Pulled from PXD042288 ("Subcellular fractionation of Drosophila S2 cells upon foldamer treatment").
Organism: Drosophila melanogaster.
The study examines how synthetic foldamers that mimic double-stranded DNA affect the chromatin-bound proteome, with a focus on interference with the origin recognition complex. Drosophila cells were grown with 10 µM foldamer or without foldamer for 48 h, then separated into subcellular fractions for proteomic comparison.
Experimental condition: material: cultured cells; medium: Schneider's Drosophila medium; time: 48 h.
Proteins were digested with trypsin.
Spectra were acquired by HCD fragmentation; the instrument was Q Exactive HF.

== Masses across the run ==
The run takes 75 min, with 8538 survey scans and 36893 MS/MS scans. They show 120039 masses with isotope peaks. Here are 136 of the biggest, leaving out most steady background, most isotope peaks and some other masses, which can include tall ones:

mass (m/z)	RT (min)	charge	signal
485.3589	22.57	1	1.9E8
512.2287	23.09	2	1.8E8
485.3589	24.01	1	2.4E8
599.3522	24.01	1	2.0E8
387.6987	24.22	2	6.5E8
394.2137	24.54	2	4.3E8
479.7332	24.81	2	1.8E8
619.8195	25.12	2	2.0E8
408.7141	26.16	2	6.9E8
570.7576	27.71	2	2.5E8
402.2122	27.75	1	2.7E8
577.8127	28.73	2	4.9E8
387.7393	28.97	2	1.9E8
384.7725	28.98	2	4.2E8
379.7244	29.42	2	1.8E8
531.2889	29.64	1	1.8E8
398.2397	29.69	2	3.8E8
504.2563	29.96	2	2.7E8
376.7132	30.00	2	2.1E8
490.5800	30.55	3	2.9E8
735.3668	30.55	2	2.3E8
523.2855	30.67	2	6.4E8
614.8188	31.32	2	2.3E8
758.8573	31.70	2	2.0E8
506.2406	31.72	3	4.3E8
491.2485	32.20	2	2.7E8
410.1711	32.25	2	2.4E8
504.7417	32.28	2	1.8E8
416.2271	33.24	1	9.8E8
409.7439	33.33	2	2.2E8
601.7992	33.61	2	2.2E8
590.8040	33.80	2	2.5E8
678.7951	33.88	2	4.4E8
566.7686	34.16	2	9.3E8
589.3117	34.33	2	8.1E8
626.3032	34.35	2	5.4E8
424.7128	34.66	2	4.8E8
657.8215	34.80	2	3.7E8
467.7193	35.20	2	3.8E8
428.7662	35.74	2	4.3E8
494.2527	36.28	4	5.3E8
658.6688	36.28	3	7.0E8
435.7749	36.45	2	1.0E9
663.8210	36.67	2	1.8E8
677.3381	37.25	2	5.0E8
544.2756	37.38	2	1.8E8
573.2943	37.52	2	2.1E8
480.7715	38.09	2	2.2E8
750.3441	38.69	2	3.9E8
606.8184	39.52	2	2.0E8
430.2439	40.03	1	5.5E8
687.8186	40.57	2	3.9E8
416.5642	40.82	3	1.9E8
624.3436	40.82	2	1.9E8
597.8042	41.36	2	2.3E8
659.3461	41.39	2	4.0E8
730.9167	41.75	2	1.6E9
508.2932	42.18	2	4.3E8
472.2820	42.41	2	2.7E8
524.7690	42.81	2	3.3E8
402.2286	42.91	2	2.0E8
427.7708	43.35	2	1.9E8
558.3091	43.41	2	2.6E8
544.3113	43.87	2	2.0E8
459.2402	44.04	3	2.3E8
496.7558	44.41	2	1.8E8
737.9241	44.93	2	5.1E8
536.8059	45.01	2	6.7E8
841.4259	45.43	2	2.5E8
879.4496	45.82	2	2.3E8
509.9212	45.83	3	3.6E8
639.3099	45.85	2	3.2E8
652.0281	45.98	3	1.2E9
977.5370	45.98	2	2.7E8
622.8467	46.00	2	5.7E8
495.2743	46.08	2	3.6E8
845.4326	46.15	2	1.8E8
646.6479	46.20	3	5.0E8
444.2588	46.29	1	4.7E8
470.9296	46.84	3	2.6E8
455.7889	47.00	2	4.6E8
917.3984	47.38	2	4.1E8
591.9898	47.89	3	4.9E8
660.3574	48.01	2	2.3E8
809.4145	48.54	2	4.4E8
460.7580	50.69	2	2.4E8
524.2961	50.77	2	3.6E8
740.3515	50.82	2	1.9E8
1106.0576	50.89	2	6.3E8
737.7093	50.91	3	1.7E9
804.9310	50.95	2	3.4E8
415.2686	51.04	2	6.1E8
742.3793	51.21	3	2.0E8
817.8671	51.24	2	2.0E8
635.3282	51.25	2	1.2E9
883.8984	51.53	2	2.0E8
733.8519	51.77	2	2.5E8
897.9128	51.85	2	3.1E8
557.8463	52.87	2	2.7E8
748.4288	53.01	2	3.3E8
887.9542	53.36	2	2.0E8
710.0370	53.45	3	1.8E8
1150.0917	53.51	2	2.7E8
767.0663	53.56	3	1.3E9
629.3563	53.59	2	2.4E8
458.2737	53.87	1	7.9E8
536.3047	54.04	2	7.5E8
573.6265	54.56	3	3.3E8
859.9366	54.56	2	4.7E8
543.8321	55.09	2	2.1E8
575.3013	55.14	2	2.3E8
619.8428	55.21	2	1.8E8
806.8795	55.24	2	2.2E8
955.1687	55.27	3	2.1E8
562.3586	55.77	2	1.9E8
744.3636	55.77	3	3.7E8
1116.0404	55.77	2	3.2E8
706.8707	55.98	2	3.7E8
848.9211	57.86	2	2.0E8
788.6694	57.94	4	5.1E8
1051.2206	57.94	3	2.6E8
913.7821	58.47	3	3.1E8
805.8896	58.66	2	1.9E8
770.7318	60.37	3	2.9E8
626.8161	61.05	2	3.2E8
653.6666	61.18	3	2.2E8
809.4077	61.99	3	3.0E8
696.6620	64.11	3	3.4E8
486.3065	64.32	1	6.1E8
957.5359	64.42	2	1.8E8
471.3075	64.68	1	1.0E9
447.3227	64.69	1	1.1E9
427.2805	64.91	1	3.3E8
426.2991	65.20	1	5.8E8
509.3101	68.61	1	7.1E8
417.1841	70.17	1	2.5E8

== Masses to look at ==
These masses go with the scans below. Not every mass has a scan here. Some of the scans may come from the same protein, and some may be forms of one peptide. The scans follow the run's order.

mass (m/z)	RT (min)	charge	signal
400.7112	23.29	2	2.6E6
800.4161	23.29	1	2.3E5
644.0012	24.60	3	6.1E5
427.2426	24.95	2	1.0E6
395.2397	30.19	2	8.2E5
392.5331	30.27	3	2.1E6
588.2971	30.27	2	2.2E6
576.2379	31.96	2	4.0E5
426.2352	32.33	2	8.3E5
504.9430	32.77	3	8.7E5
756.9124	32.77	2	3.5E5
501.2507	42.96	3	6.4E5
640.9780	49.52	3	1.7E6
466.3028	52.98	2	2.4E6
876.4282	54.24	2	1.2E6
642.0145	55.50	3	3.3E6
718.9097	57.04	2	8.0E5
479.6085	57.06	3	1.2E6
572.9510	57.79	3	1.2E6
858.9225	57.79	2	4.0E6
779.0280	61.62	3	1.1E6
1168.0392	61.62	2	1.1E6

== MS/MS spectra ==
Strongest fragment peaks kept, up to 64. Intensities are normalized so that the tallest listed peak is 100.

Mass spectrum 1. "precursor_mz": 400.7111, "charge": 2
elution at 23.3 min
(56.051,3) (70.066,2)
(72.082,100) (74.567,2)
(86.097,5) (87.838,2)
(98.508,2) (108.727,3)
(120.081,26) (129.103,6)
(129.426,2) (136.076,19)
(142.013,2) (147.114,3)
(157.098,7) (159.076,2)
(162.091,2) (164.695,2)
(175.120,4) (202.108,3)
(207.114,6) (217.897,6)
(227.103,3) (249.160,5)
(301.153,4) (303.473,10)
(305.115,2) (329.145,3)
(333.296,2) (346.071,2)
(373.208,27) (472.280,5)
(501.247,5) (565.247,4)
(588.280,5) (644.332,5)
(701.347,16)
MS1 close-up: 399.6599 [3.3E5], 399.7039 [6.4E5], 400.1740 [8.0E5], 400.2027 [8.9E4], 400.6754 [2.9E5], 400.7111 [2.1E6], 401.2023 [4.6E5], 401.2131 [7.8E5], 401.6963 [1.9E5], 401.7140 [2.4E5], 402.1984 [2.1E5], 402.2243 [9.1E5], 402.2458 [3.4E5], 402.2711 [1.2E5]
Interpreted peaks: 147.114 is y1, 373.208 is y3, 472.280 is y4, 644.332 is y6, 701.347 is y7, 157.098 is b2, 329.145 is b4, 129.103 is a2, 301.153 is a4, 227.103 is int. PE, 70.066 is immonium P, 72.082 is immonium V
Matches:
  VGGDVPEK (prob. 99%)
From: Serine/threonine-protein phosphatase 4 catalytic subunit (Pp4-19C, O76932)

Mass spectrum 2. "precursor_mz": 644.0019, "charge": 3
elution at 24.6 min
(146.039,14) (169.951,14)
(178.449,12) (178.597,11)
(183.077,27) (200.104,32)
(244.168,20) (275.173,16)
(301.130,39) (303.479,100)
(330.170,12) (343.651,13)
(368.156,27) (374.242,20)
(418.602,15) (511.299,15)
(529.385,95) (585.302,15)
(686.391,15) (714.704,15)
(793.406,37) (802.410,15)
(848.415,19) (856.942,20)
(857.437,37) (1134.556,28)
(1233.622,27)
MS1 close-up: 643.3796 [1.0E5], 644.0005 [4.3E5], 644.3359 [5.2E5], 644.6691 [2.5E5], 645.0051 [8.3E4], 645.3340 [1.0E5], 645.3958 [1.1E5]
Interpreted peaks: 275.173 is y2, 374.242 is y3, 511.299 is y4, 1134.556 is y9, 1233.622 is y10, 200.104 is b2, 793.406 is y13-NH3²⁺, 856.942 is y14-H2O²⁺, 857.437 is y14-NH3²⁺, 183.077 is b2-NH3
Matches:
  AQQQQLVETQHQHVQK (prob. 90%)
From: Ataxin-2 homolog (Atx2, Q8SWR8)

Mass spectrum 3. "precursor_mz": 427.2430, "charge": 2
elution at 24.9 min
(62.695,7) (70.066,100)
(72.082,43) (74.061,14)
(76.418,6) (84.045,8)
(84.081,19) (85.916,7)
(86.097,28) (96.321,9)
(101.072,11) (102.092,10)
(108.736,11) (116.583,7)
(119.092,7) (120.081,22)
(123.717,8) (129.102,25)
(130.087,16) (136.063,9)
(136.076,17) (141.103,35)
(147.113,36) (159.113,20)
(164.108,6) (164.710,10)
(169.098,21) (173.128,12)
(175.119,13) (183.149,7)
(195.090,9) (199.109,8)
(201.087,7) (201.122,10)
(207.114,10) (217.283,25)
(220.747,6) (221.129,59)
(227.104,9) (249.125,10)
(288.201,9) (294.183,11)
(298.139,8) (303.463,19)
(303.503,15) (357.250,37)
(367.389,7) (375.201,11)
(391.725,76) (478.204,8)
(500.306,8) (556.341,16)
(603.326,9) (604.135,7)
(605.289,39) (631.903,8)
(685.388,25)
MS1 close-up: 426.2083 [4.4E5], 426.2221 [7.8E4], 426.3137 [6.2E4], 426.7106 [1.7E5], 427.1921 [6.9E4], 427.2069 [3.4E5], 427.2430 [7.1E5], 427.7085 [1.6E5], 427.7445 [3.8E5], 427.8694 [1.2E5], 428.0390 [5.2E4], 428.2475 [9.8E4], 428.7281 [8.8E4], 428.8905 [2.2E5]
Interpreted peaks: 147.113 is y1, 357.250 is y3, 556.341 is y5, 685.388 is y6, 391.725 is y7²⁺, 169.098 is b2, 298.139 is b3, 129.102 is y1-H2O, 130.087 is y1-NH3, 141.103 is a2, 70.066 is immonium P, 84.045 is immonium E-H2O, 84.081 is immonium K-NH3, 86.097 is immonium L/I, 101.072 is immonium Q
Matches:
  APEAQPLK (prob. 98%)
From: Organic cation transporter-like protein (Orct2, Q95R48)

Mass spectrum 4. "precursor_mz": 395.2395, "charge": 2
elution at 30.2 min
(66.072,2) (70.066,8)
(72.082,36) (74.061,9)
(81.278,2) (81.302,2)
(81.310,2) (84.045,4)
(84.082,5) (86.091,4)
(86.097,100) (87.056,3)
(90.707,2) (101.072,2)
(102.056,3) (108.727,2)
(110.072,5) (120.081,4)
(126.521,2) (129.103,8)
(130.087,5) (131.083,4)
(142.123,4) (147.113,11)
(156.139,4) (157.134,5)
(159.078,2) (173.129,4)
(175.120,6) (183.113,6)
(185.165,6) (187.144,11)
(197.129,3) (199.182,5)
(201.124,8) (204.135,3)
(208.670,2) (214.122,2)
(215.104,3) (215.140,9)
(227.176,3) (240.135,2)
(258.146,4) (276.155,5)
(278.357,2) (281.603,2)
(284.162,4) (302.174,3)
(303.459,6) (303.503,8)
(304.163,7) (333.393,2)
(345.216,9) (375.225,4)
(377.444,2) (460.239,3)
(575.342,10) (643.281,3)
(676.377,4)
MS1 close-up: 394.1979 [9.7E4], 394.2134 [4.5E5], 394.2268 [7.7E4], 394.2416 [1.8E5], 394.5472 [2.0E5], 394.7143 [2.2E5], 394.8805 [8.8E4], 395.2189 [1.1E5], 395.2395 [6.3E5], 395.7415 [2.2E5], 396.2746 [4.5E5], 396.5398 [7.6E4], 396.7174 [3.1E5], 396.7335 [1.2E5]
Interpreted peaks: 147.113 is y1, 276.155 is y2, 375.225 is y3, 575.342 is y5, 215.140 is b2, 302.174 is b3, 129.103 is y1-H2O, 130.087 is y1-NH3, 258.146 is y2-H2O, 197.129 is b2-H2O, 284.162 is b3-H2O, 187.144 is a2, 173.129 is int. SL-CO, 183.113 is int. SL-H2O, 201.124 is int. SL, 72.082 is immonium V, 74.061 is immonium T, 84.045 is immonium E-H2O, 84.082 is immonium K-NH3, 86.097 is immonium L/I, 102.056 is immonium E
Matches:
  LTSLVEK (prob. 98%)
From: Prominin-like protein (promL, P82295)

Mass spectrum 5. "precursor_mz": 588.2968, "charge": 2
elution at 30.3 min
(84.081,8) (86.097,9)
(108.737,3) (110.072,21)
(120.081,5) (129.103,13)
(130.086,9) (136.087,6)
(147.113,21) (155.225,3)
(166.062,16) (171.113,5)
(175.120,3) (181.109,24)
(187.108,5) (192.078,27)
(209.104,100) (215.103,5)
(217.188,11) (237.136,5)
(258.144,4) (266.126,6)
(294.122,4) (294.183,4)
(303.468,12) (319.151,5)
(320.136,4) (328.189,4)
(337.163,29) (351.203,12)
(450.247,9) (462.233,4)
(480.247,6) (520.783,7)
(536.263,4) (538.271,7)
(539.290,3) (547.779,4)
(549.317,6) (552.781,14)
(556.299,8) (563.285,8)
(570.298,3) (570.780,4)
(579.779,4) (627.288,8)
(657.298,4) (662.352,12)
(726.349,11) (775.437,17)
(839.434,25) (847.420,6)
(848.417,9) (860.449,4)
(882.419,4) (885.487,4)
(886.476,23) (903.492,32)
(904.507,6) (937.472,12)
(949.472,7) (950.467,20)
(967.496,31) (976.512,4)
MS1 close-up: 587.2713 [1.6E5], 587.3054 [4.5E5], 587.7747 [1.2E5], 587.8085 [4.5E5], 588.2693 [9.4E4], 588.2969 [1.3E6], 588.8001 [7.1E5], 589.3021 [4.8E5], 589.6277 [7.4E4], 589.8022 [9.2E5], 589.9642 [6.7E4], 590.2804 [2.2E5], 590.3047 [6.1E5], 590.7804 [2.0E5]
Interpreted peaks: 147.113 is y1, 294.183 is y2, 351.203 is y3, 480.247 is y4, 627.288 is y5, 726.349 is y6, 839.434 is y7, 967.496 is y8, 552.781 is y9²⁺, 209.104 is b2, 337.163 is b3, 450.247 is b4, 549.317 is b5, 882.419 is b8, 129.103 is y1-H2O, 130.086 is y1-NH3, 462.233 is y4-H2O, 563.285 is y5-CH4SO, 662.352 is y6-CH4SO, 775.437 is y7-CH4SO, 903.492 is y8-CH4SO, 950.467 is y8-NH3, 520.783 is y9-CH4SO²⁺, 319.151 is b3-H2O, 320.136 is b3-NH3, 181.109 is a2, 556.299 is precursor-CH4SO²⁺, 266.126 is int. HQ, 84.081 is immonium K-NH3, 86.097 is immonium L/I, 110.072 is immonium H, 120.081 is immonium F
Matches:
  AHQLVM[Oxidation]EGFK (prob. 99%)
From: Serine/threonine-protein phosphatase 4 catalytic subunit (Pp4-19C, O76932)

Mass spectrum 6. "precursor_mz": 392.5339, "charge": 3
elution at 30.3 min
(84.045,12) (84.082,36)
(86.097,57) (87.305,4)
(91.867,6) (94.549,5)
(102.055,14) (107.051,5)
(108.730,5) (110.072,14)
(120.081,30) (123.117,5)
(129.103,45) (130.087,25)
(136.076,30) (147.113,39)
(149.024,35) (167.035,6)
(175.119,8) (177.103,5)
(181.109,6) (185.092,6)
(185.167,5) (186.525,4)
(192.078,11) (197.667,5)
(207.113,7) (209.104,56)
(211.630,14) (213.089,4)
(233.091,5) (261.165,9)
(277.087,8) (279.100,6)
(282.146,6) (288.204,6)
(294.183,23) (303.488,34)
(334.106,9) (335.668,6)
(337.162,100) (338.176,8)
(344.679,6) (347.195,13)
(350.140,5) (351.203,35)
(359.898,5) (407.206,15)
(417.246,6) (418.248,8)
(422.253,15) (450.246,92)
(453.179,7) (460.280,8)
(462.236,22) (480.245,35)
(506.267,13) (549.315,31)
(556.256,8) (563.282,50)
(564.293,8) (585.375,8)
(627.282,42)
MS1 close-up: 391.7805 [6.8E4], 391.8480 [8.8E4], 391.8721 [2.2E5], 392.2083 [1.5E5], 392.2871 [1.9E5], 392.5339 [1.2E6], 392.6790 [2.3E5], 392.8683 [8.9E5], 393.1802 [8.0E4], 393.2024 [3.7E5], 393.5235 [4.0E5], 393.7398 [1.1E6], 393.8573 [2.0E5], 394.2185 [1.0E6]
Same neutral mass as scan 5, in a different charge state and at about the same time. Recurring here: that scan's b3, b4, b5, y1, y2, y3, y4 and y5.
Interpreted peaks: 147.113 is y1, 294.183 is y2, 351.203 is y3, 480.245 is y4, 627.282 is y5, 209.104 is b2, 337.162 is b3, 450.246 is b4, 549.315 is b5, 129.103 is y1-H2O, 130.087 is y1-NH3, 462.236 is y4-H2O, 563.282 is y5-CH4SO, 181.109 is a2, 422.253 is a4, 277.087 is int. M[Oxidation]E, 334.106 is int. M[Oxidation]EG, 84.045 is immonium E-H2O, 84.082 is immonium K-NH3, 86.097 is immonium L/I, 102.055 is immonium E, 110.072 is immonium H, 120.081 is immonium F
Matches:
  AHQLVM[Oxidation]EGFK (prob. 99%)
From: Serine/threonine-protein phosphatase 4 catalytic subunit (Pp4-19C, O76932)

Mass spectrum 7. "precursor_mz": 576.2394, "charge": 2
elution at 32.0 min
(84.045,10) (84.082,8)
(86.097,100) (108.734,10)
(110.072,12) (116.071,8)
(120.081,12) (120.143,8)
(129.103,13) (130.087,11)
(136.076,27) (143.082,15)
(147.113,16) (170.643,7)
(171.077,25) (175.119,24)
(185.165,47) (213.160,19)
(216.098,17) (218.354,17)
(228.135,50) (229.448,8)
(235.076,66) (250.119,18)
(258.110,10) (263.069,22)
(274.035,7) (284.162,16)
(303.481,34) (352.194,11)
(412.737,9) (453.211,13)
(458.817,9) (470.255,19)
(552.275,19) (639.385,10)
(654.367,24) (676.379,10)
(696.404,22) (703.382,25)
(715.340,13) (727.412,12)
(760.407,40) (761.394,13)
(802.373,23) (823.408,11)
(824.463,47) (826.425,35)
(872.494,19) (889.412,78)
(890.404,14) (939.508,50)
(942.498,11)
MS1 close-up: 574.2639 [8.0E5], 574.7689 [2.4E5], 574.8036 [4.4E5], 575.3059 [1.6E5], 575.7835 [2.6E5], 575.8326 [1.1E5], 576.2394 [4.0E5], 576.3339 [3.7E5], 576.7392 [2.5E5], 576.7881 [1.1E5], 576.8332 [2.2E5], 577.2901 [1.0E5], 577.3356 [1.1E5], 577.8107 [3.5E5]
Interpreted peaks: 175.119 is y1, 453.211 is y3, 552.275 is y4, 715.340 is y5, 802.373 is y6, 889.412 is y7, 263.069 is b2, 235.076 is a2, 136.076 is immonium Y
Matches:
  TC[+58.0055]SSYVYDR (prob. 90%)
From: Organic cation transporter-like protein (Orct2, Q95R48) (or a close relative)

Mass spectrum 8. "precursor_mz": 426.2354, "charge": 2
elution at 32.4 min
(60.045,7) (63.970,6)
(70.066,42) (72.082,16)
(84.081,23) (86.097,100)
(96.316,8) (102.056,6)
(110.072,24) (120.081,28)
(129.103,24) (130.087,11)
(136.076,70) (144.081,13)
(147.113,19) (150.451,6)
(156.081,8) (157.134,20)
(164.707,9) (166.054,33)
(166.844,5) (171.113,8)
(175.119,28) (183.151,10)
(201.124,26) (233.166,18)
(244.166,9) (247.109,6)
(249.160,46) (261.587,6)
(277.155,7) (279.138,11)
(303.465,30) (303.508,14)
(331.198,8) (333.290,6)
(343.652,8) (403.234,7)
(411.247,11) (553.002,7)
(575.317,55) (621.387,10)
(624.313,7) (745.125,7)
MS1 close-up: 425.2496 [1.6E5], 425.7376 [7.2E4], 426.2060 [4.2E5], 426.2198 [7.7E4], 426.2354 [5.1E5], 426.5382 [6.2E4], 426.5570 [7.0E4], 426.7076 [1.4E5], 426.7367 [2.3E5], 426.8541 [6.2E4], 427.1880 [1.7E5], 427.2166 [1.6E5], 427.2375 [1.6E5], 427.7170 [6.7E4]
Interpreted peaks: none made
Matches: unassigned

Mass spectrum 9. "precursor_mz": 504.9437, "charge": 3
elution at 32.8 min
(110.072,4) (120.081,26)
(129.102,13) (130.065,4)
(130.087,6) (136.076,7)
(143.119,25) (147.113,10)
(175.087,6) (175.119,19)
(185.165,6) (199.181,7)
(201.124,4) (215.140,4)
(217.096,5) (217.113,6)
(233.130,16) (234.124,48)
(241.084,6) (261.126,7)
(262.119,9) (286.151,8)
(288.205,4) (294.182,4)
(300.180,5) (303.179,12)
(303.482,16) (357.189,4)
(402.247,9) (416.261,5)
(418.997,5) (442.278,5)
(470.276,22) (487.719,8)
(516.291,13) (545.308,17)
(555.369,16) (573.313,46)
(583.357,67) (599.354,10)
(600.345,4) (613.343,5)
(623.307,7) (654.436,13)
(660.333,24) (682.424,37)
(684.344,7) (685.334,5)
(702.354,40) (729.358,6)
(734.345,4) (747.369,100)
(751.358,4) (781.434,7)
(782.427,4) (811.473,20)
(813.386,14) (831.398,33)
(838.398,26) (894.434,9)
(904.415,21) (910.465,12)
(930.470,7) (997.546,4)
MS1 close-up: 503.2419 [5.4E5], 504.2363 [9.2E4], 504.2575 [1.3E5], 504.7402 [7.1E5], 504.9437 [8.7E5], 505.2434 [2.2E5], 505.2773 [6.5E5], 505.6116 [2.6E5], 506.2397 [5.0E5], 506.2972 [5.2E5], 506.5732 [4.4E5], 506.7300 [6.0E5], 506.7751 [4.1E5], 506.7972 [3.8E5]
Interpreted peaks: 175.119 is y1, 303.179 is y2, 402.247 is y3, 516.291 is y4, 573.313 is y5, 702.354 is y6, 831.398 is y7, 930.470 is y8, 357.189 is b3, 470.276 is b4, 583.357 is b5, 682.424 is b6, 811.473 is b7, 286.151 is y2-NH3, 684.344 is y6-H2O, 685.334 is y6-NH3, 813.386 is y7-H2O, 442.278 is a4, 654.436 is a6
Matches:
  AREILVEEGNVQR (prob. 99%)
From: Serine/threonine-protein phosphatase 4 catalytic subunit (Pp4-19C, O76932)
Likely co-fragmented peptide: NFSDEQLR (2+, m/z 504.74): 262.119 is b2, 288.205 is y2, 416.261 is y3, 545.308 is y4, 660.333 is y5, 747.369 is y6, 894.434 is y7

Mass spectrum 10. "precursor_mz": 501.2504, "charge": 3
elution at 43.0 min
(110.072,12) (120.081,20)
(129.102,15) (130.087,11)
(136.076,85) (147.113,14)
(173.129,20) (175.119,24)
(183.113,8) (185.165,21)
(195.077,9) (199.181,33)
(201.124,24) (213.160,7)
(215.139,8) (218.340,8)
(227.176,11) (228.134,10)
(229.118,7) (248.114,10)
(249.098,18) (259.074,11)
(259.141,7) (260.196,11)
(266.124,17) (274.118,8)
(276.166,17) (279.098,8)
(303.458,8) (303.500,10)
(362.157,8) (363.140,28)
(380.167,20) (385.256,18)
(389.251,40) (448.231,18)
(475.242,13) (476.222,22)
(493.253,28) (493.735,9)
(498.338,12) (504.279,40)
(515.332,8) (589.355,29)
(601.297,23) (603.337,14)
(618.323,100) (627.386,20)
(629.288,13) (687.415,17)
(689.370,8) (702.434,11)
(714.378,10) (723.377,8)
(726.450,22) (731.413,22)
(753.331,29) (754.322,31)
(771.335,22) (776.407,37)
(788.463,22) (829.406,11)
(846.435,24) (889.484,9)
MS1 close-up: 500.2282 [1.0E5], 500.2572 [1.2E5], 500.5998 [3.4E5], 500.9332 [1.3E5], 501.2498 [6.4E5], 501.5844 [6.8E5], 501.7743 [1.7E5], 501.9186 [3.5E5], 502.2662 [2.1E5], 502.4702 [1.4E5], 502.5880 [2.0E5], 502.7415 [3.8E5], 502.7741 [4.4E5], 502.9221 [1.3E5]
Interpreted peaks: 175.119 is y1, 276.166 is y2, 389.251 is y3, 504.279 is y4, 618.323 is y5, 731.413 is y6, 846.435 is y7, 266.124 is b2, 380.167 is b3, 493.253 is b4, 771.335 is b6, 259.141 is y2-NH3, 601.297 is y5-NH3, 714.378 is y6-NH3, 829.406 is y7-NH3, 248.114 is b2-H2O, 249.098 is b2-NH3, 362.157 is b3-H2O, 363.140 is b3-NH3, 475.242 is b4-H2O, 476.222 is b4-NH3, 753.331 is b6-H2O, 754.322 is b6-NH3, 201.124 is int. DI-CO, 215.139 is int. LT, 228.134 is int. NI, 229.118 is int. DI, 279.098 is int. YD, 110.072 is immonium H, 136.076 is immonium Y
Matches:
  QHNIYDINDLTR (prob. 99%)
From: Prominin-like protein (promL, P82295)

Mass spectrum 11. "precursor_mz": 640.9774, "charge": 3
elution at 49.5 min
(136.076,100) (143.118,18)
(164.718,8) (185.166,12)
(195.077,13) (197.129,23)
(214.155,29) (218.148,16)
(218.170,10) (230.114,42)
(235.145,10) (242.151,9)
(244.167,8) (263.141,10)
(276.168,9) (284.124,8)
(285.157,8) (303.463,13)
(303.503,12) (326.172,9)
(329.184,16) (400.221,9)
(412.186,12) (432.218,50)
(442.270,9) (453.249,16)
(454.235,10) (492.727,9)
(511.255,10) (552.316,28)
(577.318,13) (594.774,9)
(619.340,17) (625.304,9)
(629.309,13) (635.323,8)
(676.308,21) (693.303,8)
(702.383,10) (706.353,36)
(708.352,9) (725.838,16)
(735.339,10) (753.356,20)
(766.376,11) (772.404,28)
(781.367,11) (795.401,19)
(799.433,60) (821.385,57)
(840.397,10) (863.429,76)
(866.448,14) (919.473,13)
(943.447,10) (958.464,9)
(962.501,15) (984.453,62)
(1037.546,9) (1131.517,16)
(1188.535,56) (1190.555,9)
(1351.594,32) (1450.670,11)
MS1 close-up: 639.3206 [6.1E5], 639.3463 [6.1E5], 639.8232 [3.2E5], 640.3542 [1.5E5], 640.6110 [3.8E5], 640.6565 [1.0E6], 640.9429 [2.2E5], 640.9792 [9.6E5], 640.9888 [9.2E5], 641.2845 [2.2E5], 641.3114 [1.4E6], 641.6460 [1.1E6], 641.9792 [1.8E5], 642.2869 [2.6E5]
Interpreted peaks: 577.318 is y4, 706.353 is y5, 821.385 is y6, 984.453 is y7, 492.727 is y7²⁺, 1131.517 is y8, 1188.535 is y9, 594.774 is y9²⁺, 1351.594 is y10, 676.308 is y10²⁺, 1450.670 is y11, 725.838 is y11²⁺, 840.397 is y13²⁺, 242.151 is b2, 781.367 is y12-NH3²⁺, 326.172 is b3-NH3, 453.249 is b4-H2O, 454.235 is b4-NH3, 552.316 is b5-H2O, 772.404 is b7-H2O, 919.473 is b8-H2O, 214.155 is a2, 230.114 is int. TQ, 235.145 is int. VY-CO, 263.141 is int. VY, 329.184 is int. TQV, 442.270 is int. ITQV, 136.076 is immonium Y
Matches:
  QITQVYGFYDEC[+58.0055]LRK (prob. 90%)
From: Serine/threonine-protein phosphatase 4 catalytic subunit (Pp4-19C, O76932) (or a close relative)

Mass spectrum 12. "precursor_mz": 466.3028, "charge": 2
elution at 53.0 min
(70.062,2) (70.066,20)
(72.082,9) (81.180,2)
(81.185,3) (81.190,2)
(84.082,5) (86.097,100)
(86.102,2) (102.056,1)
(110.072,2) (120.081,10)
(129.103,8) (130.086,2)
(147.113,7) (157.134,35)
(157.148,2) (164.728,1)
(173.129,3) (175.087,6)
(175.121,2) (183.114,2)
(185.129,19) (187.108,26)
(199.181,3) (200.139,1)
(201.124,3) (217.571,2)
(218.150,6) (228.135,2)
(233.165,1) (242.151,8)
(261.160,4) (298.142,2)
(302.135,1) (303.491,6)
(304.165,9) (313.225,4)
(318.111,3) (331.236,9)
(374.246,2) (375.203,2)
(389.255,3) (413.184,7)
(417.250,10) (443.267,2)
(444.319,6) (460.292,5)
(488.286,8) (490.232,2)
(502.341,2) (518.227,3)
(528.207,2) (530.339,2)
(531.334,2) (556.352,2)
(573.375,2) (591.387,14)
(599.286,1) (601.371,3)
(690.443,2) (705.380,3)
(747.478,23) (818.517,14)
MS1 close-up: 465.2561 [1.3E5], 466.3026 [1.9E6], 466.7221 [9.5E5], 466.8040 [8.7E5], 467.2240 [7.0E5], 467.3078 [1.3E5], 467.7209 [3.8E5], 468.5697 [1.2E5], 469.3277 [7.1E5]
Interpreted peaks: 147.113 is y1, 218.150 is y2, 331.236 is y3, 444.319 is y4, 591.387 is y5, 747.478 is y7, 374.246 is y7²⁺, 818.517 is y8, 185.129 is b2, 242.151 is b3, 488.286 is b5, 601.371 is b6, 129.103 is y1-H2O, 130.086 is y1-NH3, 200.139 is y2-H2O, 201.124 is y2-NH3, 313.225 is y3-H2O, 157.134 is a2, 460.292 is a5, 573.375 is a6, 228.135 is int. AGV, 233.165 is int. FL-CO, 261.160 is int. FL, 304.165 is int. GVF, 375.203 is int. AGVF, 417.250 is int. GVFL, 72.082 is immonium V, 84.082 is immonium K-NH3, 86.097 is immonium L/I, 120.081 is immonium F
Matches:
  LAGVFLLAK (prob. 99%)
From: Organic cation transporter-like protein (Orct2, Q95R48) (or a close relative)

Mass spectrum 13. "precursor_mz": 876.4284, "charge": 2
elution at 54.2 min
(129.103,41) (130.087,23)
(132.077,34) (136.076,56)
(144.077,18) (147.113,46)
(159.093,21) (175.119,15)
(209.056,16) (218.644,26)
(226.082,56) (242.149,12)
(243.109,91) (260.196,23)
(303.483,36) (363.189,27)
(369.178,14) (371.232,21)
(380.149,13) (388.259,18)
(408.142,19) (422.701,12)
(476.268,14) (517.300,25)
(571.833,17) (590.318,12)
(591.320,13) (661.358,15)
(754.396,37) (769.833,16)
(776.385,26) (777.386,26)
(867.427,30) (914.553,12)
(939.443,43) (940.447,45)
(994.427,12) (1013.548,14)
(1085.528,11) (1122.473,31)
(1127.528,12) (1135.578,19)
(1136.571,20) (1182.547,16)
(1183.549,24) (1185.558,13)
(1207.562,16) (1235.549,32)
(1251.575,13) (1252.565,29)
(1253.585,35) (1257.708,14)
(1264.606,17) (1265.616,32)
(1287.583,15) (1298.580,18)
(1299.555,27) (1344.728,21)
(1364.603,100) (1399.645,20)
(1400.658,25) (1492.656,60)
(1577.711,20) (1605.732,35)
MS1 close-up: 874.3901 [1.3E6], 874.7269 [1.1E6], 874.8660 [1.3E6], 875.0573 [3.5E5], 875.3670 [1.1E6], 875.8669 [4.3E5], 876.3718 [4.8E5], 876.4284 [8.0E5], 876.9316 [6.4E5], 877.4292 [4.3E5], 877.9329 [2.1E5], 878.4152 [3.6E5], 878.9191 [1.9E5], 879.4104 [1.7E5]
Interpreted peaks: 147.113 is y1, 260.196 is y2, 388.259 is y3, 517.300 is y4, 914.553 is y7, 571.833 is y9²⁺, 1344.728 is y11, 754.396 is y12²⁺, 408.142 is b3, 994.427 is b8, 1122.473 is b9, 1235.549 is b10, 1364.603 is b11, 1492.656 is b12, 1605.732 is b13, 129.103 is y1-H2O, 130.087 is y1-NH3, 371.232 is y3-NH3, 380.149 is a3, 1207.562 is a10, 867.427 is precursor-H2O²⁺, 136.076 is immonium Y
Matches:
  [Acetyl]-SDYSDLDRQIEQLK (prob. 99%)
From: Serine/threonine-protein phosphatase 4 catalytic subunit (Pp4-19C, O76932)

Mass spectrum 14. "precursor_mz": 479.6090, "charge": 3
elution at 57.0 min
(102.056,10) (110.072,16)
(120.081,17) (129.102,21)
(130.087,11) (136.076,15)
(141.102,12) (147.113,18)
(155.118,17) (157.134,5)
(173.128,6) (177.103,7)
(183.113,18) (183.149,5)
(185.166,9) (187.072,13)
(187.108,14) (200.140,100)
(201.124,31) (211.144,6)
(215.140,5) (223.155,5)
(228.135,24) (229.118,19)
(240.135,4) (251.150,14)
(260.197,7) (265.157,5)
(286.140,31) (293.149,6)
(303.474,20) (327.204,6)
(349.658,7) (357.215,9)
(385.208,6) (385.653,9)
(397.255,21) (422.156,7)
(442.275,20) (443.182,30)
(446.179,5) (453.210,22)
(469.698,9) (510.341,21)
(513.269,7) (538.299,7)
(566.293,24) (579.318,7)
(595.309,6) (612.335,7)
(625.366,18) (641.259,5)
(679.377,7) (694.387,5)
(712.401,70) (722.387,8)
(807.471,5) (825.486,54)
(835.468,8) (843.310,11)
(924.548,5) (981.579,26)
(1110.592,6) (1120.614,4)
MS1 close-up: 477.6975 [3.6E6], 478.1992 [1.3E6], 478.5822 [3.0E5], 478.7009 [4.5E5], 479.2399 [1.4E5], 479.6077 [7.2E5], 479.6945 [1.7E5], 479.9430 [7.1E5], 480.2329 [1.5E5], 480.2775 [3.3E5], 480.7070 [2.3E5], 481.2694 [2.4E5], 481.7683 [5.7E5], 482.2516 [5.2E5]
Interpreted peaks: 147.113 is y1, 260.197 is y2, 397.255 is y3, 510.341 is y4, 625.366 is y5, 712.401 is y6, 825.486 is y7, 924.548 is y8, 981.579 is y9, 228.135 is b2, 327.204 is b3, 513.269 is b5, 612.335 is b6, 129.102 is y1-H2O, 130.087 is y1-NH3, 694.387 is y6-H2O, 807.471 is y7-H2O, 595.309 is b6-NH3, 200.140 is a2, 173.128 is int. LS-CO, 183.113 is int. LS-H2O, 187.072 is int. EG, 201.124 is int. LS, 223.155 is int. IH-CO, 229.118 is int. VE, 251.150 is int. IH, 286.140 is int. VEG, 357.215 is int. GVLS, 385.208 is int. VEGV, 453.210 is int. SDIH, 102.056 is immonium E, 110.072 is immonium H
Matches:
  NIVEGVLSDIHIK (prob. 99%)
From: Prominin-like protein (promL, P82295)

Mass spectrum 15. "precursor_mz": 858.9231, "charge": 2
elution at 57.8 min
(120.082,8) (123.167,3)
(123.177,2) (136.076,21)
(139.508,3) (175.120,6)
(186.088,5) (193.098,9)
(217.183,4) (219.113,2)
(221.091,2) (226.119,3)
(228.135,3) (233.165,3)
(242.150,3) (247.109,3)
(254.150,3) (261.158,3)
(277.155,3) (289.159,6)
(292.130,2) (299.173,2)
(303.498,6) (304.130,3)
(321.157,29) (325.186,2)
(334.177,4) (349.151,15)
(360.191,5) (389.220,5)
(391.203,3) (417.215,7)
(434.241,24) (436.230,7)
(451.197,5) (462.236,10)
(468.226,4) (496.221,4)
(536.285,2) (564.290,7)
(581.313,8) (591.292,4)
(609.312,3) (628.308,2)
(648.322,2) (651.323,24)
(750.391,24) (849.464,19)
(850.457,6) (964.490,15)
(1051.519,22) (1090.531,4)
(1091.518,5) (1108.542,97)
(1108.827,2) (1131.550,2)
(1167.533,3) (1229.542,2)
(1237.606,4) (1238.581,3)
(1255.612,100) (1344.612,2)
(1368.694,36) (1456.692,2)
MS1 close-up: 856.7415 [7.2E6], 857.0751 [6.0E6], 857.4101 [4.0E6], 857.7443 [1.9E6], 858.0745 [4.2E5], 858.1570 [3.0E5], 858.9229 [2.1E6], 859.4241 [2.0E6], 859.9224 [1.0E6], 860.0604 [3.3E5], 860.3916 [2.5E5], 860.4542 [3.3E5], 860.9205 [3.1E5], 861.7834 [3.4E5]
Interpreted peaks: 175.120 is y1, 289.159 is y2, 436.230 is y3, 564.290 is y4, 651.323 is y5, 750.391 is y6, 849.464 is y7, 964.490 is y8, 1051.519 is y9, 1108.542 is y10, 1255.612 is y11, 628.308 is y11²⁺, 1368.694 is y12, 186.088 is b3, 349.151 is b4, 462.236 is b5, 1090.531 is y10-H2O, 1091.518 is y10-NH3, 1237.606 is y11-H2O, 1238.581 is y11-NH3, 591.292 is b6-H2O, 648.322 is b7-H2O, 321.157 is a4, 434.241 is a5, 193.098 is int. GY-CO, 221.091 is int. GY, 277.155 is int. YL, 292.130 is int. AGY, 334.177 is int. GYL, 120.082 is immonium F, 136.076 is immonium Y
Matches:
  GAGYLFGSDVVSQFNR (prob. 99%)
From: Serine/threonine-protein phosphatase 4 catalytic subunit (Pp4-19C, O76932)

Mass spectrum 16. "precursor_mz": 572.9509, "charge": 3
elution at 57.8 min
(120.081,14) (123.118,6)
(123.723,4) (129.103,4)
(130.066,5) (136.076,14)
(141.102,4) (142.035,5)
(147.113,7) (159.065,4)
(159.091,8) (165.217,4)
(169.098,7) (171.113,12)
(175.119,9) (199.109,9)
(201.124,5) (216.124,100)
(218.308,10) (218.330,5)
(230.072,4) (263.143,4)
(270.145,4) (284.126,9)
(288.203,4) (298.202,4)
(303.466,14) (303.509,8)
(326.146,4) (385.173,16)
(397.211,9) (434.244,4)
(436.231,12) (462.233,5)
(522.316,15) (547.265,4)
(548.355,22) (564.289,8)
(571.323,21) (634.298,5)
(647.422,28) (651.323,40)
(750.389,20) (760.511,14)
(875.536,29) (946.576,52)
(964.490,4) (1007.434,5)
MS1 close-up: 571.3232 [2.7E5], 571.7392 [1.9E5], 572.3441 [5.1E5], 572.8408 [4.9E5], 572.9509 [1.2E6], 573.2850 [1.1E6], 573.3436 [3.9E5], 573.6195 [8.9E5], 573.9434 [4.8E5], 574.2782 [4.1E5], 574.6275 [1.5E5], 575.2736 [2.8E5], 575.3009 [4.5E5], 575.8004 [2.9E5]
The same neutral mass as scan 15, at another charge and at about the same time. Recurring here: scan 15's b5, y1, y3, y4, y5, y6 and y8.
Interpreted peaks: 175.119 is y1, 436.231 is y3, 564.289 is y4, 651.323 is y5, 750.389 is y6, 964.490 is y8, 462.233 is b5, 547.265 is y4-NH3, 634.298 is y5-NH3, 120.081 is immonium F, 136.076 is immonium Y
Matches:
  GAGYLFGSDVVSQFNR (prob. 90%)
From: Serine/threonine-protein phosphatase 4 catalytic subunit (Pp4-19C, O76932)

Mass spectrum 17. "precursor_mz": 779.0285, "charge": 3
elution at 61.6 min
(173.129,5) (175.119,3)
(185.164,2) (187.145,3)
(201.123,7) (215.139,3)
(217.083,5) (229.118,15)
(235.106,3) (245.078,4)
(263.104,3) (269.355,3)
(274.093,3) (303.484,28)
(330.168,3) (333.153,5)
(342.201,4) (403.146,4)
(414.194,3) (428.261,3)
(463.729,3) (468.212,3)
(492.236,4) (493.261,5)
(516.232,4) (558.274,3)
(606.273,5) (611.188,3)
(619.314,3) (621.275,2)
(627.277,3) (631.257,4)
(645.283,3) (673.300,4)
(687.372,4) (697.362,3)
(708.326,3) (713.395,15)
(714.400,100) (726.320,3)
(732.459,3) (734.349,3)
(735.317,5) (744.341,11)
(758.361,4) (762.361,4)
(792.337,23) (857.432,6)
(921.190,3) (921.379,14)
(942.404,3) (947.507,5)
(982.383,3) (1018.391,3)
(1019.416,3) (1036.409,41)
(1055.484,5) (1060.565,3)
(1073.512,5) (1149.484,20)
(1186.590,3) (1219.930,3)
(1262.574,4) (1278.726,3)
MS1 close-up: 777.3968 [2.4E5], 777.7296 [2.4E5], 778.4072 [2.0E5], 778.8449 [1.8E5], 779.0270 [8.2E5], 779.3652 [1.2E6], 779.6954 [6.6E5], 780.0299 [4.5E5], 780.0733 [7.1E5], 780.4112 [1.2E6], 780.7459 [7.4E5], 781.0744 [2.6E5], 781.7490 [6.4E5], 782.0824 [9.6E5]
Interpreted peaks: 492.236 is y4, 606.273 is y5, 735.317 is y6, 792.337 is y7, 921.379 is y8, 1036.409 is y9, 1149.484 is y10, 1262.574 is y11, 229.118 is b2, 342.201 is b3, 673.300 is b6, 744.341 is b7, 857.432 is b8, 1073.512 is b10, 1186.590 is b11, 1018.391 is y9-H2O, 726.320 is b7-H2O, 1055.484 is b10-H2O, 201.123 is a2, 330.168 is int. EIS, 403.146 is int. SDEA
Matches:
  VEISDEALSELLDEGENSEEK (prob. 99%)
From: Organic cation transporter-like protein (Orct2, Q95R48)

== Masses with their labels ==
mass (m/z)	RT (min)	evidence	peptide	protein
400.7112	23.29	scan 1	VGGDVPEK	Pp4-19C
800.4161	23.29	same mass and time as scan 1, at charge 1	VGGDVPEK	Pp4-19C
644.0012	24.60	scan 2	AQQQQLVETQHQHVQK	Atx2
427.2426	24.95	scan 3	APEAQPLK	Orct2
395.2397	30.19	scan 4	LTSLVEK	promL
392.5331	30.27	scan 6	AHQLVM[Oxidation]EGFK	Pp4-19C
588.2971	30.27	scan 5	AHQLVM[Oxidation]EGFK	Pp4-19C
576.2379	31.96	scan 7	TC[+58.0055]SSYVYDR	Orct2 (or a close relative)
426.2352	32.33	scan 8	unlabelled	-
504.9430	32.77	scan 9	AREILVEEGNVQR	Pp4-19C
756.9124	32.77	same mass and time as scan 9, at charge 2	AREILVEEGNVQR	Pp4-19C
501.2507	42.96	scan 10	QHNIYDINDLTR	promL
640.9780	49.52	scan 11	QITQVYGFYDEC[+58.0055]LRK	Pp4-19C (or a close relative)
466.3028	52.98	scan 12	LAGVFLLAK	Orct2 (or a close relative)
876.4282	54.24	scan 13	[Acetyl]-SDYSDLDRQIEQLK	Pp4-19C
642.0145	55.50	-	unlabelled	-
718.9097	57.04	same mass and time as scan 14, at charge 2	NIVEGVLSDIHIK	promL
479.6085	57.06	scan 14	NIVEGVLSDIHIK	promL
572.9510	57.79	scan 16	GAGYLFGSDVVSQFNR	Pp4-19C
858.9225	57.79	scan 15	GAGYLFGSDVVSQFNR	Pp4-19C
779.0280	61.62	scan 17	VEISDEALSELLDEGENSEEK	Orct2
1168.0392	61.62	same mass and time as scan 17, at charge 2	VEISDEALSELLDEGENSEEK	Orct2

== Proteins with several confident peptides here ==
- Scans 1, 5, 6, 9, 11, 13, 15 and 16: 6 peptides of Serine/threonine-protein phosphatase 4 catalytic subunit (Pp4-19C, O76932). These scans cover residues 2-15, 32-44, 68-75, 119-133, 212-227 and 237-246 of its 307 residues. 1 of the peptides could also come from a close relative.
- Scans 3, 7, 12 and 17: 4 peptides of Organic cation transporter-like protein (Orct2, Q95R48). These scans cover residues 36-44, 101-109, 293-313 and 545-552 of its 567 residues. 2 of the peptides could also come from a close relative.
- Scans 4, 10 and 14: 3 peptides of Prominin-like protein (promL, P82295). These scans cover residues 456-468, 627-638 and 746-752 of its 1013 residues.